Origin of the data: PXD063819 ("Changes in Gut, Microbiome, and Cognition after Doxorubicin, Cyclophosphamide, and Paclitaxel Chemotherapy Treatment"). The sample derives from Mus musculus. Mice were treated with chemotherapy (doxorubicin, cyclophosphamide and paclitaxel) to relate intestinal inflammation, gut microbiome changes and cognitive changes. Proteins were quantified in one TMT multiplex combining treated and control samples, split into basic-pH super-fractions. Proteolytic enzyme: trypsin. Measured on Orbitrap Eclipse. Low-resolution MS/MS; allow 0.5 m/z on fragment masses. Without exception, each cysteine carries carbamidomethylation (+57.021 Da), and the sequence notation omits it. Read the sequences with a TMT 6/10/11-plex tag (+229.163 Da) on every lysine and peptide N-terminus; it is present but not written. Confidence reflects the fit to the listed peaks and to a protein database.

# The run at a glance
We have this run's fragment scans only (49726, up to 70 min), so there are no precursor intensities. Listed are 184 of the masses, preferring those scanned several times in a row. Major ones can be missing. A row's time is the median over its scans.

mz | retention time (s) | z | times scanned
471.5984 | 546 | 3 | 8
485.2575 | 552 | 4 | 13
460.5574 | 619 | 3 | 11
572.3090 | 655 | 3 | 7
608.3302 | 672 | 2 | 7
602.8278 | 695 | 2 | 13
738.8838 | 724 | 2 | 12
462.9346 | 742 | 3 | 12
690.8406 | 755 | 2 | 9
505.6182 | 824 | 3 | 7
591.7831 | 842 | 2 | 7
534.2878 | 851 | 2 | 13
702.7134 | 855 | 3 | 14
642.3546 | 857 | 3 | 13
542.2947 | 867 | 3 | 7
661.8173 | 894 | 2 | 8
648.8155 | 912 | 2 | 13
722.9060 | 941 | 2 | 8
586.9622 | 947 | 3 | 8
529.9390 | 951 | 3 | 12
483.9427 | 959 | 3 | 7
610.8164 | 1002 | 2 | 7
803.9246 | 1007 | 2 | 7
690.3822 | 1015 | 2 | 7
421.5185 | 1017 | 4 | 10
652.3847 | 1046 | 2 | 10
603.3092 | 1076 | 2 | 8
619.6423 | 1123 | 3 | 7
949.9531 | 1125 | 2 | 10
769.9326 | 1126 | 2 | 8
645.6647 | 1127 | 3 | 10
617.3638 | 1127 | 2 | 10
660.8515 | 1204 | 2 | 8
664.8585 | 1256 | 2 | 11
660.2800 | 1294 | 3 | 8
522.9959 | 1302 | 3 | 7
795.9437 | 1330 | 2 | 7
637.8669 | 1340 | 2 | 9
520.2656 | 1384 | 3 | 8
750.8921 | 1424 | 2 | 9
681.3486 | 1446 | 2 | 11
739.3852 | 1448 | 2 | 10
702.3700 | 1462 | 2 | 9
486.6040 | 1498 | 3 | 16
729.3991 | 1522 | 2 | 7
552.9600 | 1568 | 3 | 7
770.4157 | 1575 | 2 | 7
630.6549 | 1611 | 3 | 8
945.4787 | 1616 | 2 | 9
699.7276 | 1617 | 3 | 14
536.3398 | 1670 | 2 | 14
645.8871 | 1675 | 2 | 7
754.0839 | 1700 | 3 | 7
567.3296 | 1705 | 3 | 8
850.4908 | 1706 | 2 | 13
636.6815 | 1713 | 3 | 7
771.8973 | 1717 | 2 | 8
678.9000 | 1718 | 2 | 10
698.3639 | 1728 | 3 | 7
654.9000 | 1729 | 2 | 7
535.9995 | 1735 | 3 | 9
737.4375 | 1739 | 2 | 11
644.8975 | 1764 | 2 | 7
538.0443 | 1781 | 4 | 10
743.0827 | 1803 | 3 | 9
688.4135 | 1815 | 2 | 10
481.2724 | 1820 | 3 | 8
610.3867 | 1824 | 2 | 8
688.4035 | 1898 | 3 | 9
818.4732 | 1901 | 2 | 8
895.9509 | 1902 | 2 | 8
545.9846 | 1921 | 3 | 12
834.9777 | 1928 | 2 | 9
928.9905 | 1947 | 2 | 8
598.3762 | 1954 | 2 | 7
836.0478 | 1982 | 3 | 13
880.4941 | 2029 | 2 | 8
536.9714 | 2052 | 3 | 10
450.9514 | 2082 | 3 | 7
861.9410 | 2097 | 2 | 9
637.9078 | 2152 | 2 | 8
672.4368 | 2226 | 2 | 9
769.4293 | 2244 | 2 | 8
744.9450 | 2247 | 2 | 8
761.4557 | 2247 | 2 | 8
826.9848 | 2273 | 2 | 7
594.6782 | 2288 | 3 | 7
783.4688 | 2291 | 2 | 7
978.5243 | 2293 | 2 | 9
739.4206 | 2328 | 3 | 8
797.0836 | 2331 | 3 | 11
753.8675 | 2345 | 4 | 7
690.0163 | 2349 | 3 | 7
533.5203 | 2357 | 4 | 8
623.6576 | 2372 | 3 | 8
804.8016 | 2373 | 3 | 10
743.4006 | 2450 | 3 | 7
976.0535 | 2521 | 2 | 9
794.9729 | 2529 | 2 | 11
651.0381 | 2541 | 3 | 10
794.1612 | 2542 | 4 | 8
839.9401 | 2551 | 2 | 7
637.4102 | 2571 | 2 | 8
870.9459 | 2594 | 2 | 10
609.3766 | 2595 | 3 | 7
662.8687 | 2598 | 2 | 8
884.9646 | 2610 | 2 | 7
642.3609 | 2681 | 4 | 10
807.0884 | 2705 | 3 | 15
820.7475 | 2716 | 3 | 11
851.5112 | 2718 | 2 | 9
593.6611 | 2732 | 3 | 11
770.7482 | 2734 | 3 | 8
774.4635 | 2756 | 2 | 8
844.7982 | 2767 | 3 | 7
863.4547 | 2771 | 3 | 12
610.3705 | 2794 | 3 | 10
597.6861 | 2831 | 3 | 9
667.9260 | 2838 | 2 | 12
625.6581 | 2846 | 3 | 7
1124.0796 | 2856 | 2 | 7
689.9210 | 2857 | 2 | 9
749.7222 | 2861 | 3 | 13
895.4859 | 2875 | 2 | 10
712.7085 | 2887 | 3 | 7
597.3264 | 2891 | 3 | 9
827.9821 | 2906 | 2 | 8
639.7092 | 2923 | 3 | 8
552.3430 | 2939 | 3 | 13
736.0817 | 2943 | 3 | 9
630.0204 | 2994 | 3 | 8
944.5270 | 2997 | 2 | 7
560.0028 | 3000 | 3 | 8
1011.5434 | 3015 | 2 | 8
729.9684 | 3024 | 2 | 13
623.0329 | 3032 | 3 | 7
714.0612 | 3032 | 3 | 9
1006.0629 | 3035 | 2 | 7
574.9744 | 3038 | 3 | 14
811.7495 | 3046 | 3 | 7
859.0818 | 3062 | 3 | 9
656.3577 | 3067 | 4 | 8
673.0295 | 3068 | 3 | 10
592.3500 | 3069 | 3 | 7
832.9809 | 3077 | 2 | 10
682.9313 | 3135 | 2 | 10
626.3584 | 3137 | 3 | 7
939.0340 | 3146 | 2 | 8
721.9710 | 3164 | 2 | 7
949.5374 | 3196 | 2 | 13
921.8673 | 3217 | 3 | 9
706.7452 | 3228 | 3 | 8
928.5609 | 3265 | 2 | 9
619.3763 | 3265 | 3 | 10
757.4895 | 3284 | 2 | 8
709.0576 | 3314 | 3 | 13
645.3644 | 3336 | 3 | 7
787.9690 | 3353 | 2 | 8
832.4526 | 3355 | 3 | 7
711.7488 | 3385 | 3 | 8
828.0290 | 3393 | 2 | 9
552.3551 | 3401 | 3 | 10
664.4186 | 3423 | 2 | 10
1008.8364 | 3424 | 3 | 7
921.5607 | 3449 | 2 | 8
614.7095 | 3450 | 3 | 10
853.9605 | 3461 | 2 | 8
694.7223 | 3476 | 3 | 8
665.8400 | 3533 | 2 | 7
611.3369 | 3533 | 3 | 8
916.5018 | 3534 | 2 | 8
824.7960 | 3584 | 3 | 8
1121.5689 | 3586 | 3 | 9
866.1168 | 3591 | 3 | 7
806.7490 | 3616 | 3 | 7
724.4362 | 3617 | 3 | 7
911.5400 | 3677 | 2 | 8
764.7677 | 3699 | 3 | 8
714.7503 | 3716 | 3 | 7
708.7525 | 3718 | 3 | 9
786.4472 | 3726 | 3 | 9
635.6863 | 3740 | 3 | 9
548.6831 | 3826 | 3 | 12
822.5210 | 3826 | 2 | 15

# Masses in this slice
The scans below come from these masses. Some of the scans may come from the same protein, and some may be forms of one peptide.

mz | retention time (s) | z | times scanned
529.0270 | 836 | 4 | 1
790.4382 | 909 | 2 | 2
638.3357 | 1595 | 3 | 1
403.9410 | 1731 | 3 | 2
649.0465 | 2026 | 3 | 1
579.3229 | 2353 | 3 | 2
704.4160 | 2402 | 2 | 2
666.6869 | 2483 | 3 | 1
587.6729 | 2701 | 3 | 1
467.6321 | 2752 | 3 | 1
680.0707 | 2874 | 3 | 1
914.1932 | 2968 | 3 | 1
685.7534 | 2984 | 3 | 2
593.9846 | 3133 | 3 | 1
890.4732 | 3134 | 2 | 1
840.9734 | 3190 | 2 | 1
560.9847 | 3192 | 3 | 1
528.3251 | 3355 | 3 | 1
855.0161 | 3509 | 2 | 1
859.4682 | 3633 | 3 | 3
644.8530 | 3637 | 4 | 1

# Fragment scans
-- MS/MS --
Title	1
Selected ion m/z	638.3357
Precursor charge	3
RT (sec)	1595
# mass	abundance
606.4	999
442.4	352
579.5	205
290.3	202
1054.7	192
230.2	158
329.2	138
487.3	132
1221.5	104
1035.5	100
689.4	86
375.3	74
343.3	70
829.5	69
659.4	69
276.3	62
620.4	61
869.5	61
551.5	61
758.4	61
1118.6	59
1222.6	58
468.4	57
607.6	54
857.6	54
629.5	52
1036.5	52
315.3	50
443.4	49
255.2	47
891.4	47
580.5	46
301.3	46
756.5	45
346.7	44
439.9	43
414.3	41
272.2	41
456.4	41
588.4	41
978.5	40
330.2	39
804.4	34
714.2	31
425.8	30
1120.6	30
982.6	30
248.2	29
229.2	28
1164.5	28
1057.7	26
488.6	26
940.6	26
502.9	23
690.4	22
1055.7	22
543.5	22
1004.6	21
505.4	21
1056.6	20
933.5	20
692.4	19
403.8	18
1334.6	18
Best candidate: VIHLGEGSSDSDQAIR [secure, 99%]
Source protein: Protein FAM234A (Fam234a, Q8C0Z1)
Peaks accounted for: 290.3: b3^2+, 301.3: a1, 329.2: b1, 346.7: b4^2+, 375.3: b5^2+, 414.3: a2, 439.9: b6^2+, 442.4: b2, 443.4: b2 iso1, 468.4: b7^2+, 487.3: y4, 579.5: b3, 580.5: b3 iso1, 689.4: y6, 690.4: y6 iso1, 692.4: b4, 804.4: y7, 891.4: y8, 978.5: y9, 1004.6: b8-H2O, 1035.5: y10, 1036.5: y10 iso1, 1164.5: y11, 1221.5: y12, 1222.6: y12 iso1, 1334.6: y13

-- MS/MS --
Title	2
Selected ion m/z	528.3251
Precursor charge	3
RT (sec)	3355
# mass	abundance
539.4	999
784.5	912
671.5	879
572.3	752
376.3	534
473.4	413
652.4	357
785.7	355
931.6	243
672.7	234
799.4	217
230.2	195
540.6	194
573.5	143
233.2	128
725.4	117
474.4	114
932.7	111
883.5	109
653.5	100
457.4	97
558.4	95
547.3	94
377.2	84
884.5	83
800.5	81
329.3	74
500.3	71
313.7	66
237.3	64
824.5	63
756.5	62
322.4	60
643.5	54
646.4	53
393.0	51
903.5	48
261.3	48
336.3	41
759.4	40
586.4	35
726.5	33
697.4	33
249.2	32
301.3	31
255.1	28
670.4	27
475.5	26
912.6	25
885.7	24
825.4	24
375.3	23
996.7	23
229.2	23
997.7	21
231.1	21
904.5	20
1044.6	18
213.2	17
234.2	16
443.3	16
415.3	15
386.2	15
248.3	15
Best candidate: VQDVLFLYK [secure, 99%]
Source protein: Protein FAM234A (Fam234a, Q8C0Z1)
Peaks accounted for: 301.3: a1, 329.3: b1, 336.3: b4^2+, 376.3: y1, 377.2: y1 iso1, 393.0: b5^2+, 457.4: b2, 539.4: y2, 540.6: y2 iso1, 572.3: b3, 573.5: b3 iso1, 652.4: y3, 653.5: y3 iso1, 671.5: b4, 672.7: b4 iso1, 784.5: b5, 785.7: b5 iso1, 799.4: y4, 800.5: y4 iso1, 912.6: y5, 931.6: b6, 932.7: b6 iso1, 1044.6: b7

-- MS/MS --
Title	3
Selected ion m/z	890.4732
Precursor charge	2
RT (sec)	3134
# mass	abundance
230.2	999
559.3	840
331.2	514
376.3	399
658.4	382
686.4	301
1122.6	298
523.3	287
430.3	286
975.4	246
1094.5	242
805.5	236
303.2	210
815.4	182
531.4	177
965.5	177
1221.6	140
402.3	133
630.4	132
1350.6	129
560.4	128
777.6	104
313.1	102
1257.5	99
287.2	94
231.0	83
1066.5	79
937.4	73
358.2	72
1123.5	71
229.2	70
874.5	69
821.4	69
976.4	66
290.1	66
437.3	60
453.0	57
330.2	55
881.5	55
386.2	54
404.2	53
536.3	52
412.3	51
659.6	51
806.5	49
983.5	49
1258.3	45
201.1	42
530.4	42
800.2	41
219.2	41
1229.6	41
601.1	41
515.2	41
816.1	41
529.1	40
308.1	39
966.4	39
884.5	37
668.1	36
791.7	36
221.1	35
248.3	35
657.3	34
Best candidate: TVEVFCEYFK [secure, 99%]
Source protein: AP-1 complex subunit mu-2 (Ap1m2, Q9WVP1)
Peaks accounted for: 303.2: a1, 331.2: b1, 358.2: y1-H2O, 376.3: y1, 402.3: a2, 412.3: b2-H2O, 430.3: b2, 523.3: y2, 531.4: a3, 559.3: b3, 560.4: b3 iso1, 630.4: a4, 658.4: b4, 659.6: b4 iso1, 686.4: y3, 805.5: b5, 806.5: b5 iso1, 815.4: y4, 881.5: precursor-H2O^2+, 965.5: b6, 966.4: b6 iso1, 975.4: y5, 976.4: y5 iso1, 1066.5: a7, 1094.5: b7, 1122.6: y6, 1123.5: y6 iso1, 1221.6: y7, 1229.6: a8, 1257.5: b8, 1350.6: y8

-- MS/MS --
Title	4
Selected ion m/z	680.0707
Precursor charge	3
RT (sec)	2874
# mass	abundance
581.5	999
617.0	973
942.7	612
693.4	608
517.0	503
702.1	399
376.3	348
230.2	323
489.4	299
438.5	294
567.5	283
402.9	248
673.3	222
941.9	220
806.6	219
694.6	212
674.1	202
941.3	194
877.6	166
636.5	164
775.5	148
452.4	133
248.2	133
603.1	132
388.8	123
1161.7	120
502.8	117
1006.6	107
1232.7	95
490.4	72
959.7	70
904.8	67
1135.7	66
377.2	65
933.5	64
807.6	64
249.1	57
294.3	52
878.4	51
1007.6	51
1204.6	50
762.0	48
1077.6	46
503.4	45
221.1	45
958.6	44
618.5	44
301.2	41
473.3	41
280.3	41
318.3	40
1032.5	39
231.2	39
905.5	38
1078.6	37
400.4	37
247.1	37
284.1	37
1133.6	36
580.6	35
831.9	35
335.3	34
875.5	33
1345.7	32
Best candidate: KGCVEEALGFLK [secure, 99%]
Source protein: Interferon induced protein with tetratricopeptide repeats 1B like 2 (Ifit1bl2, Q3U687)
Peaks accounted for: 294.3: b1^2+, 376.3: y1, 377.2: y1 iso1, 402.9: b3^2+, 452.4: b4^2+, 489.4: y2, 490.4: y2 iso1, 517.0: b5^2+, 581.5: b6^2+, 617.0: b7^2+, 636.5: y3, 673.3: b8^2+, 693.4: y4, 694.6: y4 iso1, 702.1: b9^2+, 775.5: b10^2+, 806.6: y5, 807.6: y5 iso1, 831.9: b11^2+, 877.6: y6, 878.4: y6 iso1, 1006.6: y7, 1007.6: y7 iso1, 1032.5: b5, 1135.7: y8, 1161.7: b6, 1232.7: b7, 1345.7: b8

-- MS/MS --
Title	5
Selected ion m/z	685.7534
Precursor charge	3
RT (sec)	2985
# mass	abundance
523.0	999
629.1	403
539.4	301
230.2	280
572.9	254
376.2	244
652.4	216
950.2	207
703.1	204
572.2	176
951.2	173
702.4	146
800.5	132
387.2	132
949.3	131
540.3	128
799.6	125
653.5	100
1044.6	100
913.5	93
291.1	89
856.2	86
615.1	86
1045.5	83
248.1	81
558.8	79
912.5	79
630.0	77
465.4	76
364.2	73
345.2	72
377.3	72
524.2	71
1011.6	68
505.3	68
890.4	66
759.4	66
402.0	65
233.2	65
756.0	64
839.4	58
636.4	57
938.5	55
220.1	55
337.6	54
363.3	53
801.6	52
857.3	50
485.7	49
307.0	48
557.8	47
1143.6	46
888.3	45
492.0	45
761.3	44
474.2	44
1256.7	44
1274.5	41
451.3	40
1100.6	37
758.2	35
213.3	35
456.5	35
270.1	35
Relative to scan 2, the neutral mass is about 472.28 Da heavier. Recurring here: that scan's y1, y2, y3 and y4. Shifted by that mass, divided by the ion's charge: scan 2's b3 to 1044.6 (b5 here), b4 to 1143.6 (b6 here), b4^2+ to 572.2 (b6^2+ here), b5 to 1256.7 (b7 here), b5^2+ to 629.1 (b7^2+ here).
Best candidate: DKVQDVLFLYK [secure, 99%]
Source protein: Protein FAM234A (Fam234a, Q8C0Z1)
Peaks accounted for: 270.1: y2^2+, 345.2: b1, 376.2: y1, 377.3: y1 iso1, 465.4: b4^2+, 523.0: b5^2+, 539.4: y2, 540.3: y2 iso1, 572.2: b6^2+, 629.1: b7^2+, 652.4: y3, 653.5: y3 iso1, 702.4: b2 or b8^2+, 799.6: y4, 856.2: y10^2+, 1011.6: y6, 1044.6: b5, 1045.5: b5 iso1, 1143.6: b6, 1256.7: b7

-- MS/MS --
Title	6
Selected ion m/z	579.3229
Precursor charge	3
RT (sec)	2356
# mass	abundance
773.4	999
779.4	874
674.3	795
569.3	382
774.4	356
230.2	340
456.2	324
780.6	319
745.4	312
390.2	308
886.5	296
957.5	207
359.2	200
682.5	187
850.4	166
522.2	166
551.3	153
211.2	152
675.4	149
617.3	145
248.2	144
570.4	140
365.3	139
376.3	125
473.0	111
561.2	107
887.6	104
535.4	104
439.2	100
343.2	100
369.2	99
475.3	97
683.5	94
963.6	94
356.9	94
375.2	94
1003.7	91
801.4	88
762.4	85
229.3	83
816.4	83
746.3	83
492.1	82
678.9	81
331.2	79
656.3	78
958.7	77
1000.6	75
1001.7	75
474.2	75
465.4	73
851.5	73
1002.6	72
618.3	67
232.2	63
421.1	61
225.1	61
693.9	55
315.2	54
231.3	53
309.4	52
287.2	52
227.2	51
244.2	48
Best candidate: EEEGVLAPLLSHGR [secure, 99%]
Source protein: AP-1 complex subunit mu-2 (Ap1m2, Q9WVP1)
Peaks accounted for: 232.2: y2, 331.2: a1, 359.2: b1, 369.2: y3, 390.2: y7^2+, 439.2: y4-NH3, 456.2: y4, 551.3: y5-H2O or y11-H2O^2+, 569.3: y5, 570.4: y5 iso1, 617.3: b3, 618.3: b3 iso1, 656.3: b4-H2O, 674.3: b4, 675.4: b4 iso1, 682.5: y6, 683.5: y6 iso1, 745.4: a5, 762.4: y7-NH3, 773.4: b5, 774.4: b5 iso1, 779.4: y7, 850.4: y8, 851.5: y8 iso1, 886.5: b6, 887.6: b6 iso1, 957.5: b7, 958.7: b7 iso1, 963.6: y9

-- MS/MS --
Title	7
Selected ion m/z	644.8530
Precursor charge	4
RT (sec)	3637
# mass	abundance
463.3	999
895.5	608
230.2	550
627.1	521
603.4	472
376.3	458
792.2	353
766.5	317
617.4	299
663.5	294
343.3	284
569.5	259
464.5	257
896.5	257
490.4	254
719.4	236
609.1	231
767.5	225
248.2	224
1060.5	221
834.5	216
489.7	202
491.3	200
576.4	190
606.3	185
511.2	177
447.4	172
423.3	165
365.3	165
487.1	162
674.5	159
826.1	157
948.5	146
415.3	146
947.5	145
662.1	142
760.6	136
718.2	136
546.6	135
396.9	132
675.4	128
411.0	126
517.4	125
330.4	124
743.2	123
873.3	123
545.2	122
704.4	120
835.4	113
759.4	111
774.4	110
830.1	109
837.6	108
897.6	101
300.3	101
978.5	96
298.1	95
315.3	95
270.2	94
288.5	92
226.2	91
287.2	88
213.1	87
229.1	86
Best candidate: LFLYEPAGTETFSVESISK [secure, 99%]
Source protein: N-acyl-aromatic-L-amino acid amidohydrolase (carboxylate-forming) (Acy3, Q91XE4)
Peaks accounted for: 315.3: a1, 343.3: b1, 376.3: y1, 396.9: y5^2+, 463.3: y2, 490.4: b2, 576.4: y3, 603.4: b3, 663.5: y4, 766.5: b4, 895.5: b5, 896.5: b5 iso1, 978.5: y7

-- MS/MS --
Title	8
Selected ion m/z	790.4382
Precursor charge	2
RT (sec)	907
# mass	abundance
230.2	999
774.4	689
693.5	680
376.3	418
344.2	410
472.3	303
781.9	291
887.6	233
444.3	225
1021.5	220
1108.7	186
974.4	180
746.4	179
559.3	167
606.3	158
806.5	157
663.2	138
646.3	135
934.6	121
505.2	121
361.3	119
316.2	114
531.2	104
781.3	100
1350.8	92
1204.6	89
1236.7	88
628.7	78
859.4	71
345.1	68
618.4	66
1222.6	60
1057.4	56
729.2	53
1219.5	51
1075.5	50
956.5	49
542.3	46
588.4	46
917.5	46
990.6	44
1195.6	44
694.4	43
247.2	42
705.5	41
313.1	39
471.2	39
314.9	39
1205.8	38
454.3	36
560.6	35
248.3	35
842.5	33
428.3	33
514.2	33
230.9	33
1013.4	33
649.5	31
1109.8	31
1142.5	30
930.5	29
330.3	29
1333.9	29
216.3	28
Best candidate: NQSSQISTEK [secure, 99%]
Source protein: Rho-associated protein kinase 2 (Rock2, P70336)
Peaks accounted for: 316.2: a1, 344.2: b1, 376.3: y1, 444.3: a2, 454.3: b2-H2O, 472.3: b2, 505.2: y2, 542.3: b3-NH3, 559.3: b3, 588.4: y3-H2O, 606.3: y3, 618.4: a4, 646.3: b4, 693.5: y4, 694.4: y4 iso1, 746.4: a5, 774.4: b5, 781.3: precursor-H2O^2+, 806.5: y5, 859.4: a6, 887.6: b6, 917.5: y6-NH3, 934.6: y6, 956.5: b7-H2O, 974.4: b7, 1021.5: y7, 1075.5: b8, 1108.7: y8, 1109.8: y8 iso1, 1204.6: b9, 1219.5: y9-NH3, 1236.7: y9

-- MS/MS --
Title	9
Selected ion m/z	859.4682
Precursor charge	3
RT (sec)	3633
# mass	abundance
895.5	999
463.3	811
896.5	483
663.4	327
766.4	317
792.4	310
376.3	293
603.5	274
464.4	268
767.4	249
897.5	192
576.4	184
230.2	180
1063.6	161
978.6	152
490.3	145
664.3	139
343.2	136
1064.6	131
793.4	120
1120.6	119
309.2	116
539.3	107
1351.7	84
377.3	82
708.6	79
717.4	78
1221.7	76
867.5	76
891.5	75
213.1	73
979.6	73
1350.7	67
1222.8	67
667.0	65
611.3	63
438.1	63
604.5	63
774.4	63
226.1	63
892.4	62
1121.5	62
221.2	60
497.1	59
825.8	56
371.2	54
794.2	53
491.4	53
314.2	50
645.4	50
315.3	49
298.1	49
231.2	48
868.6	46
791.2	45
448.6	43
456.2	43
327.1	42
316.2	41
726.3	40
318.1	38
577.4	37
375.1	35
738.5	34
The same neutral mass as scan 7, in a different charge state and at about the same time. Shared peaks include that scan's b3, b4, b5, y1, y2, y3, y4 and y7.
Best candidate: LFLYEPAGTETFSVESISK [secure, 99%]
Source protein: N-acyl-aromatic-L-amino acid amidohydrolase (carboxylate-forming) (Acy3, Q91XE4)
Peaks accounted for: 343.2: b1, 376.3: y1, 377.3: y1 iso1, 463.3: y2, 464.4: y2 iso1, 490.3: b2, 491.4: b2 iso1, 576.4: y3, 577.4: y3 iso1, 603.5: b3, 604.5: b3 iso1, 611.3: b9^2+, 645.4: y4-H2O, 663.4: y4, 664.3: y4 iso1, 667.0: b10-H2O^2+, 717.4: b11-H2O^2+, 726.3: b11^2+, 738.5: a4, 766.4: b4, 774.4: y5-H2O, 792.4: y5, 793.4: y5 iso1, 891.5: y6, 895.5: b5, 896.5: b5 iso1, 978.6: y7, 979.6: y7 iso1, 1063.6: b7, 1064.6: b7 iso1, 1120.6: b8, 1121.5: b8 iso1, 1221.7: b9, 1222.8: b9 iso1, 1350.7: b10

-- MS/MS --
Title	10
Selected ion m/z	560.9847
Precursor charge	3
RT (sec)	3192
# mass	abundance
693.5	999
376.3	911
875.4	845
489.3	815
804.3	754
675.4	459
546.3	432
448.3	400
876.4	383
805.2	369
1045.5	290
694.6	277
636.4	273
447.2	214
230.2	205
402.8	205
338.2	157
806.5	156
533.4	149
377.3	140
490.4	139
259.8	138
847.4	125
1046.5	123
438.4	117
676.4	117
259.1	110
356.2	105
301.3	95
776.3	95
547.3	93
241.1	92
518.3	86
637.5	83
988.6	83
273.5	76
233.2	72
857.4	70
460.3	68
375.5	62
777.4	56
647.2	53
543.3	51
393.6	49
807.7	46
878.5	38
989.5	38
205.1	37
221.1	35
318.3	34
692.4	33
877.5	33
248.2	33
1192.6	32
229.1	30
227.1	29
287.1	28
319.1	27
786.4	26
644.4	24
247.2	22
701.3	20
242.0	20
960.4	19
Relative to scan 4, this peptide measures about 357.26 Da lighter. Shared peaks include scan 4's y1, y2, y3, y4 and y5. Moved by the same mass, divided by the ion's charge: that scan's b5 to 675.4 (b4 here), b6 to 804.3 (b5 here), b6^2+ to 402.8 (b5^2+ here), b7 to 875.4 (b6 here), b7^2+ to 438.4 (b6^2+ here).
Best candidate: GCVEEALGFLK [secure, 99%]
Source protein: Interferon induced protein with tetratricopeptide repeats 1B like 2 (Ifit1bl2, Q3U687)
Peaks accounted for: 287.1: b1, 338.2: b4^2+ or y4-H2O^2+, 376.3: y1, 377.3: y1 iso1, 402.8: b5^2+, 438.4: b6^2+, 447.2: b2, 489.3: y2, 490.4: y2 iso1, 518.3: a3, 546.3: b3, 547.3: b3 iso1, 636.4: y3, 637.5: y3 iso1, 644.4: b10-H2O^2+, 675.4: b4, 693.5: y4, 694.6: y4 iso1, 786.4: b5-H2O, 804.3: b5, 805.2: b5 iso1, 806.5: y5, 857.4: b6-H2O, 875.4: b6, 876.4: b6 iso1, 988.6: b7 or y7-H2O, 1045.5: b8, 1046.5: b8 iso1, 1192.6: b9

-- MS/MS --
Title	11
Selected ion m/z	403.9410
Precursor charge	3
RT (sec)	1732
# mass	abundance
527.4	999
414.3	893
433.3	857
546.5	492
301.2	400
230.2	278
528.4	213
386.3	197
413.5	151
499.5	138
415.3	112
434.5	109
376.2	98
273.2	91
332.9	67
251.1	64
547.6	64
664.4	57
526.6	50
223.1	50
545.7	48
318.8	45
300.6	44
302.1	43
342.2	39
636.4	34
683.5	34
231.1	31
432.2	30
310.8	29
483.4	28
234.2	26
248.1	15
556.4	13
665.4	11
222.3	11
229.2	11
Best candidate: AILHLGK [secure, 99%]
Source protein: Protein HTATIP2 (Htatip2, Q9Z2G9)
Peaks accounted for: 273.2: a1, 301.2: b1, 332.9: b4^2+, 342.2: y4^2+, 376.2: y1, 386.3: a2, 414.3: b2, 433.3: y2, 434.5: y2 iso1, 499.5: a3, 527.4: b3, 546.5: y3, 547.6: y3 iso1, 664.4: b4, 665.4: b4 iso1, 683.5: y4

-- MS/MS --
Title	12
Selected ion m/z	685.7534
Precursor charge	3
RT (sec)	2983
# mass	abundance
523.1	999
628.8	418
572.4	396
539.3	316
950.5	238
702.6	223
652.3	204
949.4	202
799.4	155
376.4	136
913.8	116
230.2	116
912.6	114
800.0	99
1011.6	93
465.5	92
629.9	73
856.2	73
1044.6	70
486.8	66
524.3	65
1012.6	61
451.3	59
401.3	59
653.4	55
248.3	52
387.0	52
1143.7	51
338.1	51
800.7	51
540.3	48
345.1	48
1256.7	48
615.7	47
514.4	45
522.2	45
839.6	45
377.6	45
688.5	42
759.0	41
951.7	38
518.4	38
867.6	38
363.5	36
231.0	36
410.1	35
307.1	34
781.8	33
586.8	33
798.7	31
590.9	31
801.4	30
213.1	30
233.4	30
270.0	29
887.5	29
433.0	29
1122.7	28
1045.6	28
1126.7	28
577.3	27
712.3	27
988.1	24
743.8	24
The same precursor as scan 5 and at about the same time. Shared peaks include that scan's b7, b7^2+, y1, y2, y3, y4, y6 and y10^2+.
Best candidate: DKVQDVLFLYK [secure, 99%]
Source protein: Protein FAM234A (Fam234a, Q8C0Z1)
Peaks accounted for: 345.1: b1, 376.4: y1, 465.5: b4^2+, 523.1: b5^2+, 539.3: y2, 540.3: y2 iso1, 572.4: b6^2+, 628.8: b7^2+, 652.3: y3, 653.4: y3 iso1, 702.6: b8^2+ or b2, 759.0: b9^2+, 799.4: y4, 801.4: b3, 856.2: y10^2+, 912.6: y5, 1011.6: y6, 1012.6: y6 iso1, 1044.6: b5, 1045.6: b5 iso1, 1143.7: b6, 1256.7: b7

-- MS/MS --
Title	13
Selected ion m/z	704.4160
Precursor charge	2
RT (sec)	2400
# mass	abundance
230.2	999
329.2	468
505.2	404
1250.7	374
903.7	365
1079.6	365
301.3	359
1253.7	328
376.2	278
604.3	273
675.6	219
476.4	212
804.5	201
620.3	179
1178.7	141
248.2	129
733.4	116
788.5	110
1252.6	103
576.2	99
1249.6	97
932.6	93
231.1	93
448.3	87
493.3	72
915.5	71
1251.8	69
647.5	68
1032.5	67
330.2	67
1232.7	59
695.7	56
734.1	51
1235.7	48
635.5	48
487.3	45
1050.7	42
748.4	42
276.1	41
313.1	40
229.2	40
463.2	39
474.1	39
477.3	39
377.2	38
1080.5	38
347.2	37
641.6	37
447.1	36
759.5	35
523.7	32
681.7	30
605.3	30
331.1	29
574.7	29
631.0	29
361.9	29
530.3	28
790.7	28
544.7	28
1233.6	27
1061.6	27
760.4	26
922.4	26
Best candidate: VFQALDEK [secure, 99%]
Source protein: Complement C5 (C5, P06684)
Peaks accounted for: 301.3: a1, 329.2: b1, 376.2: y1, 377.2: y1 iso1, 448.3: a2, 476.4: b2, 477.3: b2 iso1, 487.3: y2-H2O, 505.2: y2, 576.2: a3, 604.3: b3, 605.3: b3 iso1, 620.3: y3, 647.5: a4, 675.6: b4, 733.4: y4, 788.5: b5, 804.5: y5, 903.7: b6, 915.5: y6-NH3, 932.6: y6, 1032.5: b7, 1061.6: y7-H2O, 1079.6: y7, 1080.5: y7 iso1

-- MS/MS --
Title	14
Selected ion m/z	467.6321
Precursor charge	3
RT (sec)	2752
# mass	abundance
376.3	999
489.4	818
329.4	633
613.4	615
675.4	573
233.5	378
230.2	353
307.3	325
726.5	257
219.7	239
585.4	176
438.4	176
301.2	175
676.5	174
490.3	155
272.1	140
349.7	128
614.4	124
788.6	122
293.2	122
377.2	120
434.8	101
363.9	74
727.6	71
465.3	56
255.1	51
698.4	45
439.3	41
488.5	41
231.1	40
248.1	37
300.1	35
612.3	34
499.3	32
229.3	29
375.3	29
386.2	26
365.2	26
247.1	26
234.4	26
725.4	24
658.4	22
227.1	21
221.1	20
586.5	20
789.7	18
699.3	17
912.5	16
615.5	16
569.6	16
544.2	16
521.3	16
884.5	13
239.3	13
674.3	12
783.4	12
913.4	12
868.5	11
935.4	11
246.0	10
Best candidate: VHFLWIK [secure, 99%]
Source protein: AP-1 complex subunit mu-2 (Ap1m2, Q9WVP1)
Peaks accounted for: 233.5: b2^2+, 301.2: a1, 307.3: b3^2+, 363.9: b4^2+, 376.3: y1, 377.2: y1 iso1, 438.4: a2, 489.4: y2, 490.3: y2 iso1, 585.4: a3, 613.4: b3, 614.4: b3 iso1, 658.4: y3-NH3, 675.4: y3, 676.5: y3 iso1, 726.5: b4, 727.6: b4 iso1, 788.6: y4, 789.7: y4 iso1, 912.5: b5, 913.4: b5 iso1

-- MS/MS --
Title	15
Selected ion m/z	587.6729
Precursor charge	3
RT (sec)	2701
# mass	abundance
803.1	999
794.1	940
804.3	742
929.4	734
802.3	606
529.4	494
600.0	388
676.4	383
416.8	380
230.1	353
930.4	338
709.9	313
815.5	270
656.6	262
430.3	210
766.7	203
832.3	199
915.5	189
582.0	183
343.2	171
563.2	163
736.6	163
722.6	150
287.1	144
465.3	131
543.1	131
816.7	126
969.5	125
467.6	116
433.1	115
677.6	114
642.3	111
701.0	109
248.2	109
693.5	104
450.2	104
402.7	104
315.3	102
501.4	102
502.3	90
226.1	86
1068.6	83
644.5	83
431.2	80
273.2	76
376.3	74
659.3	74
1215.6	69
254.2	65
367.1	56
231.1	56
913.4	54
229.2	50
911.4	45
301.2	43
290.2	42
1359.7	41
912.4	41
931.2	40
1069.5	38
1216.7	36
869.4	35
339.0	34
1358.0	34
Best candidate: LSVFRPGVLLCDR [secure, 99%]
Source protein: Protein HTATIP2 (Htatip2, Q9Z2G9)
Peaks accounted for: 290.2: y2, 315.3: a1, 343.2: b1, 416.8: y7^2+ or b5^2+, 430.3: b2, 431.2: b2 iso1, 433.1: y3-NH3, 450.2: y3, 465.3: y8^2+ or b6^2+, 501.4: a3, 529.4: b3, 543.1: y9^2+ or b8^2+, 563.2: y4, 582.0: precursor-H2O^3+, 600.0: b9^2+, 656.6: b10^2+, 659.3: y5-NH3, 676.4: y5 or b4, 701.0: y12-H2O^2+, 709.9: y12^2+, 736.6: b11^2+, 794.1: b12^2+, 815.5: b5-NH3, 832.3: y7, 929.4: y8 or b6, 1068.6: b8-NH3 or y9-NH3, 1215.6: y10-NH3, 1216.7: y10-NH3 iso1

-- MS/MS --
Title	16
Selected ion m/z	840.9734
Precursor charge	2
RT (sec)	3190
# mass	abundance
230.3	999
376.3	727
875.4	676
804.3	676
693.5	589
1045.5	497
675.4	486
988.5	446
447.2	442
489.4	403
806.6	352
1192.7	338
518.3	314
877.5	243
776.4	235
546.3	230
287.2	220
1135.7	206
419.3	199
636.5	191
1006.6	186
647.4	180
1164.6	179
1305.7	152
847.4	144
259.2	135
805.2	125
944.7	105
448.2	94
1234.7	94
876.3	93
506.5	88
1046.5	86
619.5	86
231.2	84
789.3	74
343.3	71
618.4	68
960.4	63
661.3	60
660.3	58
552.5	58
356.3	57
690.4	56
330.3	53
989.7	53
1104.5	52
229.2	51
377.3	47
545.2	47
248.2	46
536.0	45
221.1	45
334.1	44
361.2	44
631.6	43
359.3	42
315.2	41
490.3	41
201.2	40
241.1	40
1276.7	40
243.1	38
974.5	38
The same neutral mass as scan 10, at another charge and at about the same time. Shared peaks include that scan's b6, b8, b9, y1, y2, y3, y4 and y5.
Best candidate: GCVEEALGFLK [secure, 99%]
Source protein: Interferon induced protein with tetratricopeptide repeats 1B like 2 (Ifit1bl2, Q3U687)
Peaks accounted for: 259.2: a1, 287.2: b1, 359.3: y1-NH3, 376.3: y1, 377.3: y1 iso1, 419.3: a2, 447.2: b2, 448.2: b2 iso1, 489.4: y2, 490.3: y2 iso1, 518.3: a3, 546.3: b3, 619.5: y3-NH3, 636.5: y3, 647.4: a4, 675.4: b4 or y4-H2O, 693.5: y4, 776.4: a5, 804.3: b5, 805.2: b5 iso1, 806.6: y5, 847.4: a6, 875.4: b6, 876.3: b6 iso1, 877.5: y6, 960.4: a7, 988.5: b7, 1006.6: y7, 1045.5: b8, 1046.5: b8 iso1, 1135.7: y8, 1164.6: a9, 1192.7: b9, 1234.7: y9, 1305.7: b10

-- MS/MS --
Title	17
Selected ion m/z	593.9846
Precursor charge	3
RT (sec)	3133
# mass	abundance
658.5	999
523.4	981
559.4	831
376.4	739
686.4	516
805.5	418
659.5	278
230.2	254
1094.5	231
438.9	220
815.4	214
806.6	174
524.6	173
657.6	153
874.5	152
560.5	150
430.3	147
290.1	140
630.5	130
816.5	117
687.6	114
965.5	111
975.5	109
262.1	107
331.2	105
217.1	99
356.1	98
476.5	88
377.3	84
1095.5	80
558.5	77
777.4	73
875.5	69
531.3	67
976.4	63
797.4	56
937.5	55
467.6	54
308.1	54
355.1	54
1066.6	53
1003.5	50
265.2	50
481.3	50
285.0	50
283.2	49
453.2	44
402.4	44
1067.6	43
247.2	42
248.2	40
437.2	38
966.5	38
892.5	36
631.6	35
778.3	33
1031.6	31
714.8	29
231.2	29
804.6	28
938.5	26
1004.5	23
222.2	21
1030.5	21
Same neutral mass as scan 3, at another charge and at about the same time. The peaks in common include that scan's b5, b6, b7, y1, y2, y3, y4 and y5.
Best candidate: TVEVFCEYFK [secure, 99%]
Source protein: AP-1 complex subunit mu-2 (Ap1m2, Q9WVP1)
Peaks accounted for: 262.1: y2^2+, 331.2: b1, 376.4: y1, 377.3: y1 iso1, 430.3: b2, 523.4: y2, 524.6: y2 iso1, 531.3: a3, 559.4: b3, 560.5: b3 iso1, 658.5: b4, 659.5: b4 iso1, 686.4: y3, 687.6: y3 iso1, 797.4: y4-H2O, 805.5: b5, 806.6: b5 iso1, 815.4: y4, 816.5: y4 iso1, 965.5: b6, 966.5: b6 iso1, 975.5: y5, 976.4: y5 iso1, 1094.5: b7, 1095.5: b7 iso1

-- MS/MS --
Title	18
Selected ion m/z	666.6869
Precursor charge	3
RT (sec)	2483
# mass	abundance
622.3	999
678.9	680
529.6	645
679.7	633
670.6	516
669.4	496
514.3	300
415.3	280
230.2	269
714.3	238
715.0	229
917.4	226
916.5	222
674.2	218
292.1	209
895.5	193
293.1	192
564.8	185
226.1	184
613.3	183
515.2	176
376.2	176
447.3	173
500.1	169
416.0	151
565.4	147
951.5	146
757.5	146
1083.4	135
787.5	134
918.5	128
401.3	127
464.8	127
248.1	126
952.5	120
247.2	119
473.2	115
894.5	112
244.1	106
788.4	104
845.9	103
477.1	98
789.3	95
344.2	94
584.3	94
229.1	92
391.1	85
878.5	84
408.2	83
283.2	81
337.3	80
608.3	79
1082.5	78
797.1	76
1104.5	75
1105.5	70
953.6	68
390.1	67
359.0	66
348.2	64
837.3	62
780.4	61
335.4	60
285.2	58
Best candidate: NGICLEMGPQPQGVLR [secure, 99%]
Source protein: N-acyl-aromatic-L-amino acid amidohydrolase (carboxylate-forming) (Acy3, Q91XE4)
Peaks accounted for: 335.4: y6^2+, 344.2: b1, 401.3: b2, 514.3: b3, 669.4: y6, 674.2: b4, 714.3: b11^2+, 780.4: y7-NH3, 787.5: b5, 894.5: y8, 916.5: b6, 951.5: y9, 1082.5: y10, 1104.5: b8

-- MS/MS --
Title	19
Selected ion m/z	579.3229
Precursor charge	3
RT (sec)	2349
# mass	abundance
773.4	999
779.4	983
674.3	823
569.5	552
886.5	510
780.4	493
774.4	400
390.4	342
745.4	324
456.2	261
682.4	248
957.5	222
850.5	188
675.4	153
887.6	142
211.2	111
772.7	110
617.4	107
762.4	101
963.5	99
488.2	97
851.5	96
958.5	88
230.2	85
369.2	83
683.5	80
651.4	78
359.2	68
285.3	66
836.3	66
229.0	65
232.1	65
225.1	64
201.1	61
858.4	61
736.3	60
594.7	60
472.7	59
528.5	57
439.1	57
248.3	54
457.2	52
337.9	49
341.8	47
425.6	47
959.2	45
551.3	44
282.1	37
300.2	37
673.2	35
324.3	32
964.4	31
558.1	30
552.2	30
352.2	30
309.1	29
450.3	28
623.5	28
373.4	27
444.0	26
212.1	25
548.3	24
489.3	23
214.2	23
The same precursor as scan 6 and at about the same time. The peaks in common include scan 6's y2, y3, y4, y6, y7, y7^2+, y8 and y9.
Best candidate: EEEGVLAPLLSHGR [secure, 99%]
Source protein: AP-1 complex subunit mu-2 (Ap1m2, Q9WVP1)
Peaks accounted for: 232.1: y2, 352.2: y3-NH3, 359.2: b1, 369.2: y3, 390.4: y7^2+, 425.6: y8^2+, 439.1: y4-NH3, 456.2: y4, 457.2: y4 iso1, 488.2: b2, 489.3: b2 iso1, 617.4: b3, 674.3: b4, 675.4: b4 iso1, 682.4: y6, 683.5: y6 iso1, 745.4: a5, 772.7: b13-H2O^2+, 773.4: b5, 774.4: b5 iso1, 779.4: y7, 780.4: y7 iso1, 850.5: y8, 851.5: y8 iso1, 886.5: b6, 887.6: b6 iso1, 957.5: b7, 958.5: b7 iso1, 963.5: y9, 964.4: y9 iso1

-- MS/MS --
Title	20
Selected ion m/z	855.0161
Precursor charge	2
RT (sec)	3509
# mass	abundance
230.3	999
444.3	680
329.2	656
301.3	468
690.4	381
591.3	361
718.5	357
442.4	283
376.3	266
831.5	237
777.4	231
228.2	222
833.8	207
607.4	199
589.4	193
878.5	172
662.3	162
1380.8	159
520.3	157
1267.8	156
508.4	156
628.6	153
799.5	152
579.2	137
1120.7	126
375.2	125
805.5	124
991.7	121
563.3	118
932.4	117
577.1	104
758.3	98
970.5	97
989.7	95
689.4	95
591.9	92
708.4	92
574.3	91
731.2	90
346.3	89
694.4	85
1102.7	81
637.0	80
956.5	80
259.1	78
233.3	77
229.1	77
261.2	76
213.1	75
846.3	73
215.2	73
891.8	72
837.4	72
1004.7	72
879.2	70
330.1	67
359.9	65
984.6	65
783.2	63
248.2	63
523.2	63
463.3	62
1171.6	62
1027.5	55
Best candidate: VLFELTGLSGSK [secure, 99%]
Source protein: a variant or close relative of AP-1 complex subunit mu-2 (Ap1m2, Q9WVP1)
Peaks accounted for: 301.3: a1, 329.2: b1, 376.3: y1, 442.4: b2, 463.3: y2, 520.3: y3, 589.4: b3, 607.4: y4, 690.4: a4, 718.5: b4, 777.4: y6, 831.5: b5, 846.3: precursor-H2O^2+, 878.5: y7, 932.4: b6, 989.7: b7, 991.7: y8, 1102.7: b8, 1120.7: y9, 1171.6: b9-H2O, 1267.8: y10, 1380.8: y11

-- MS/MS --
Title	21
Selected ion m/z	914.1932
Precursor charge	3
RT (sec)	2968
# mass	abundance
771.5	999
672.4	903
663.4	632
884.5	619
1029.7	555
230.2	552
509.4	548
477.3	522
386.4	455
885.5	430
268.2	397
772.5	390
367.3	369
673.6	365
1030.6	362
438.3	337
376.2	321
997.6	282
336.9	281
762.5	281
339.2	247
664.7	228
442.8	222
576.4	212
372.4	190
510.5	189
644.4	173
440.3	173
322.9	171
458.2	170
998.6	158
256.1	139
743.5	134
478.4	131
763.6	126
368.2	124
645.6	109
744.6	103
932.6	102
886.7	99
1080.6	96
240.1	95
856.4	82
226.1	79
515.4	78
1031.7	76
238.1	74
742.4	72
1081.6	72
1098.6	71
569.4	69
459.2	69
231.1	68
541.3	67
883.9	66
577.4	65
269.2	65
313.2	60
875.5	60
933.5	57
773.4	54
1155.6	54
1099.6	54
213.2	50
Best candidate: HAAYVLLTGPASSDVPGLVSVTK [secure, 99%]
Source protein: Protein FAM234A (Fam234a, Q8C0Z1)
Peaks accounted for: 336.9: b4^2+, 339.2: a1, 367.3: b1, 368.2: b1 iso1, 376.2: y1, 386.4: b5^2+, 438.3: b2, 442.8: b6^2+, 477.3: y2, 478.4: y2 iso1, 509.4: b3, 510.5: b3 iso1, 515.4: y8^2+, 576.4: y3, 577.4: y3 iso1, 644.4: a4, 663.4: y4, 672.4: b4, 673.6: b4 iso1, 743.5: a5, 762.5: y5, 763.6: y5 iso1, 771.5: b5, 772.5: b5 iso1, 856.4: b15^2+, 875.5: y6, 884.5: b6, 885.5: b6 iso1, 932.6: y7, 997.6: b7, 998.6: b7 iso1, 1029.7: y8, 1030.6: y8 iso1, 1080.6: b8-H2O, 1081.6: b8-H2O iso1, 1098.6: b8, 1099.6: b8 iso1, 1155.6: b9

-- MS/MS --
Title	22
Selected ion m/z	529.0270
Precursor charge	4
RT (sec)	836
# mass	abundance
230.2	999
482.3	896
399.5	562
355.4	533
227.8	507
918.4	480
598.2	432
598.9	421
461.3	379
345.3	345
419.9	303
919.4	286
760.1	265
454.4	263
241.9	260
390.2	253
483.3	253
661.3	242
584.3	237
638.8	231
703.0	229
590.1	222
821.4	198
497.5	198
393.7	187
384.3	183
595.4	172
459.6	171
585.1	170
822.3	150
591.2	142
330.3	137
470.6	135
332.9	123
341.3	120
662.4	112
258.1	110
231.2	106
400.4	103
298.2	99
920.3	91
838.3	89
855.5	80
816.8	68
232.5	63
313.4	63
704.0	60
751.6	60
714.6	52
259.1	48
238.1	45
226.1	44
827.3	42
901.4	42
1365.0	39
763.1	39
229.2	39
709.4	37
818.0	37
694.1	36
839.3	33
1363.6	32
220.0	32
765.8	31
Best candidate: DHLNEKPCAEAGSAR [secure, 99%]
Source protein: Transmembrane protein 41B (Tmem41b, Q8K1A5)
Peaks accounted for: 229.2: y2-NH3, 241.9: b2^2+, 298.2: b3^2+, 345.3: b1, 355.4: b4^2+, 390.2: y4, 419.9: b5^2+, 454.4: a2, 459.6: y9^2+, 461.3: y5, 482.3: b2, 483.3: b2 iso1, 595.4: b3, 598.2: b6^2+, 638.8: y10^2+, 661.3: y7, 662.4: y7 iso1, 703.0: y11^2+, 709.4: b4, 760.1: y12^2+, 821.4: y8, 838.3: b5, 839.3: b5 iso1, 901.4: y9-NH3, 918.4: y9, 919.4: y9 iso1

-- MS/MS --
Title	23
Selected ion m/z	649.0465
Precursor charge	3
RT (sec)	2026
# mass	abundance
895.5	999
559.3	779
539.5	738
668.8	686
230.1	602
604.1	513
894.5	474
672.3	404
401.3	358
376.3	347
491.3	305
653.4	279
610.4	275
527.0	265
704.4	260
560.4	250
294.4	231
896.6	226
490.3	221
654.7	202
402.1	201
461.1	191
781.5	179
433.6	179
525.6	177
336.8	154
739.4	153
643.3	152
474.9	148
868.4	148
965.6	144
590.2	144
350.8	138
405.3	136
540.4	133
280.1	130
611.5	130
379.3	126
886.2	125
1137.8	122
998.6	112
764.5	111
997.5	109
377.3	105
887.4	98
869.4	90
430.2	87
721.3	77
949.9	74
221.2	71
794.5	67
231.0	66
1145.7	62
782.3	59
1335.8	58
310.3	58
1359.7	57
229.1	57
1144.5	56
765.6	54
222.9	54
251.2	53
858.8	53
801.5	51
Best candidate: KLTFEEEAYK [secure, 99%]
Source protein: Protein HTATIP2 (Htatip2, Q9Z2G9)
Peaks accounted for: 294.4: b1^2+, 350.8: b2^2+, 376.3: y1, 377.3: y1 iso1, 401.3: b3^2+, 474.9: b4^2+, 490.3: y6-H2O^2+, 539.5: b5^2+ or y2, 559.3: a1, 604.1: b6^2+, 610.4: y3, 611.5: y3 iso1, 643.3: precursor-H2O^3+, 668.8: b7^2+, 672.3: a2, 704.4: b8^2+, 721.3: y4-H2O, 739.4: y4, 801.5: b3, 868.4: y5, 869.4: y5 iso1, 997.5: y6, 1144.5: y7, 1335.8: b7

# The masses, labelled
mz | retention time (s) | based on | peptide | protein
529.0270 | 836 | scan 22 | DHLNEKPCAEAGSAR | Tmem41b
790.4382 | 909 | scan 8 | NQSSQISTEK | Rock2
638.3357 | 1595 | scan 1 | VIHLGEGSSDSDQAIR | Fam234a
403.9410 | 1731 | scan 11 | AILHLGK | Htatip2
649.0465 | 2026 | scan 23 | KLTFEEEAYK | Htatip2
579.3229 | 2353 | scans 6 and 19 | EEEGVLAPLLSHGR | Ap1m2
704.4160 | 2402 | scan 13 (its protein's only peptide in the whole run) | VFQALDEK | C5 (rests on one peptide)
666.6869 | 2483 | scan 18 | NGICLEMGPQPQGVLR | Acy3
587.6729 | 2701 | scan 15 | LSVFRPGVLLCDR | Htatip2
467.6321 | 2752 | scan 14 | VHFLWIK | Ap1m2
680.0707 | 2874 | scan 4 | KGCVEEALGFLK | Ifit1bl2
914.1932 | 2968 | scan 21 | HAAYVLLTGPASSDVPGLVSVTK | Fam234a
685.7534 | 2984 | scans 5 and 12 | DKVQDVLFLYK | Fam234a
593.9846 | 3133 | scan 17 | TVEVFCEYFK | Ap1m2
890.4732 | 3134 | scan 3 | TVEVFCEYFK | Ap1m2
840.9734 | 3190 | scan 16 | GCVEEALGFLK | Ifit1bl2
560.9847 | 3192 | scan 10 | GCVEEALGFLK | Ifit1bl2
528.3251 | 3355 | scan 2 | VQDVLFLYK | Fam234a
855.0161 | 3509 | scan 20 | VLFELTGLSGSK | a variant or close relative of Ap1m2
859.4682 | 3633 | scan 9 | LFLYEPAGTETFSVESISK | Acy3
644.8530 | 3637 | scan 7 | LFLYEPAGTETFSVESISK | Acy3

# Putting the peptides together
- Scans 1, 2, 5, 12 and 21: 4 peptides of Protein FAM234A (Fam234a, Q8C0Z1). These scans cover residues 103-113, 494-516 and 528-543 of its 555 residues.
- Scans 3, 6, 14, 17, 19 and 20: 4 peptides of AP-1 complex subunit mu-2 (Ap1m2, Q9WVP1) or of its close relatives.
- Scans 4, 10 and 16: 2 peptides of Interferon induced protein with tetratricopeptide repeats 1B like 2 (Ifit1bl2, Q3U687). These scans cover residues 262-273 of its 466 residues.
- Scans 7, 9 and 18: 2 peptides of N-acyl-aromatic-L-amino acid amidohydrolase (carboxylate-forming) (Acy3, Q91XE4). These scans cover residues 153-187 of its 318 residues.
- Scans 11, 15 and 23: 3 peptides of Protein HTATIP2 (Htatip2, Q9Z2G9). These scans cover residues 54-63, 162-174 and 229-235 of its 242 residues.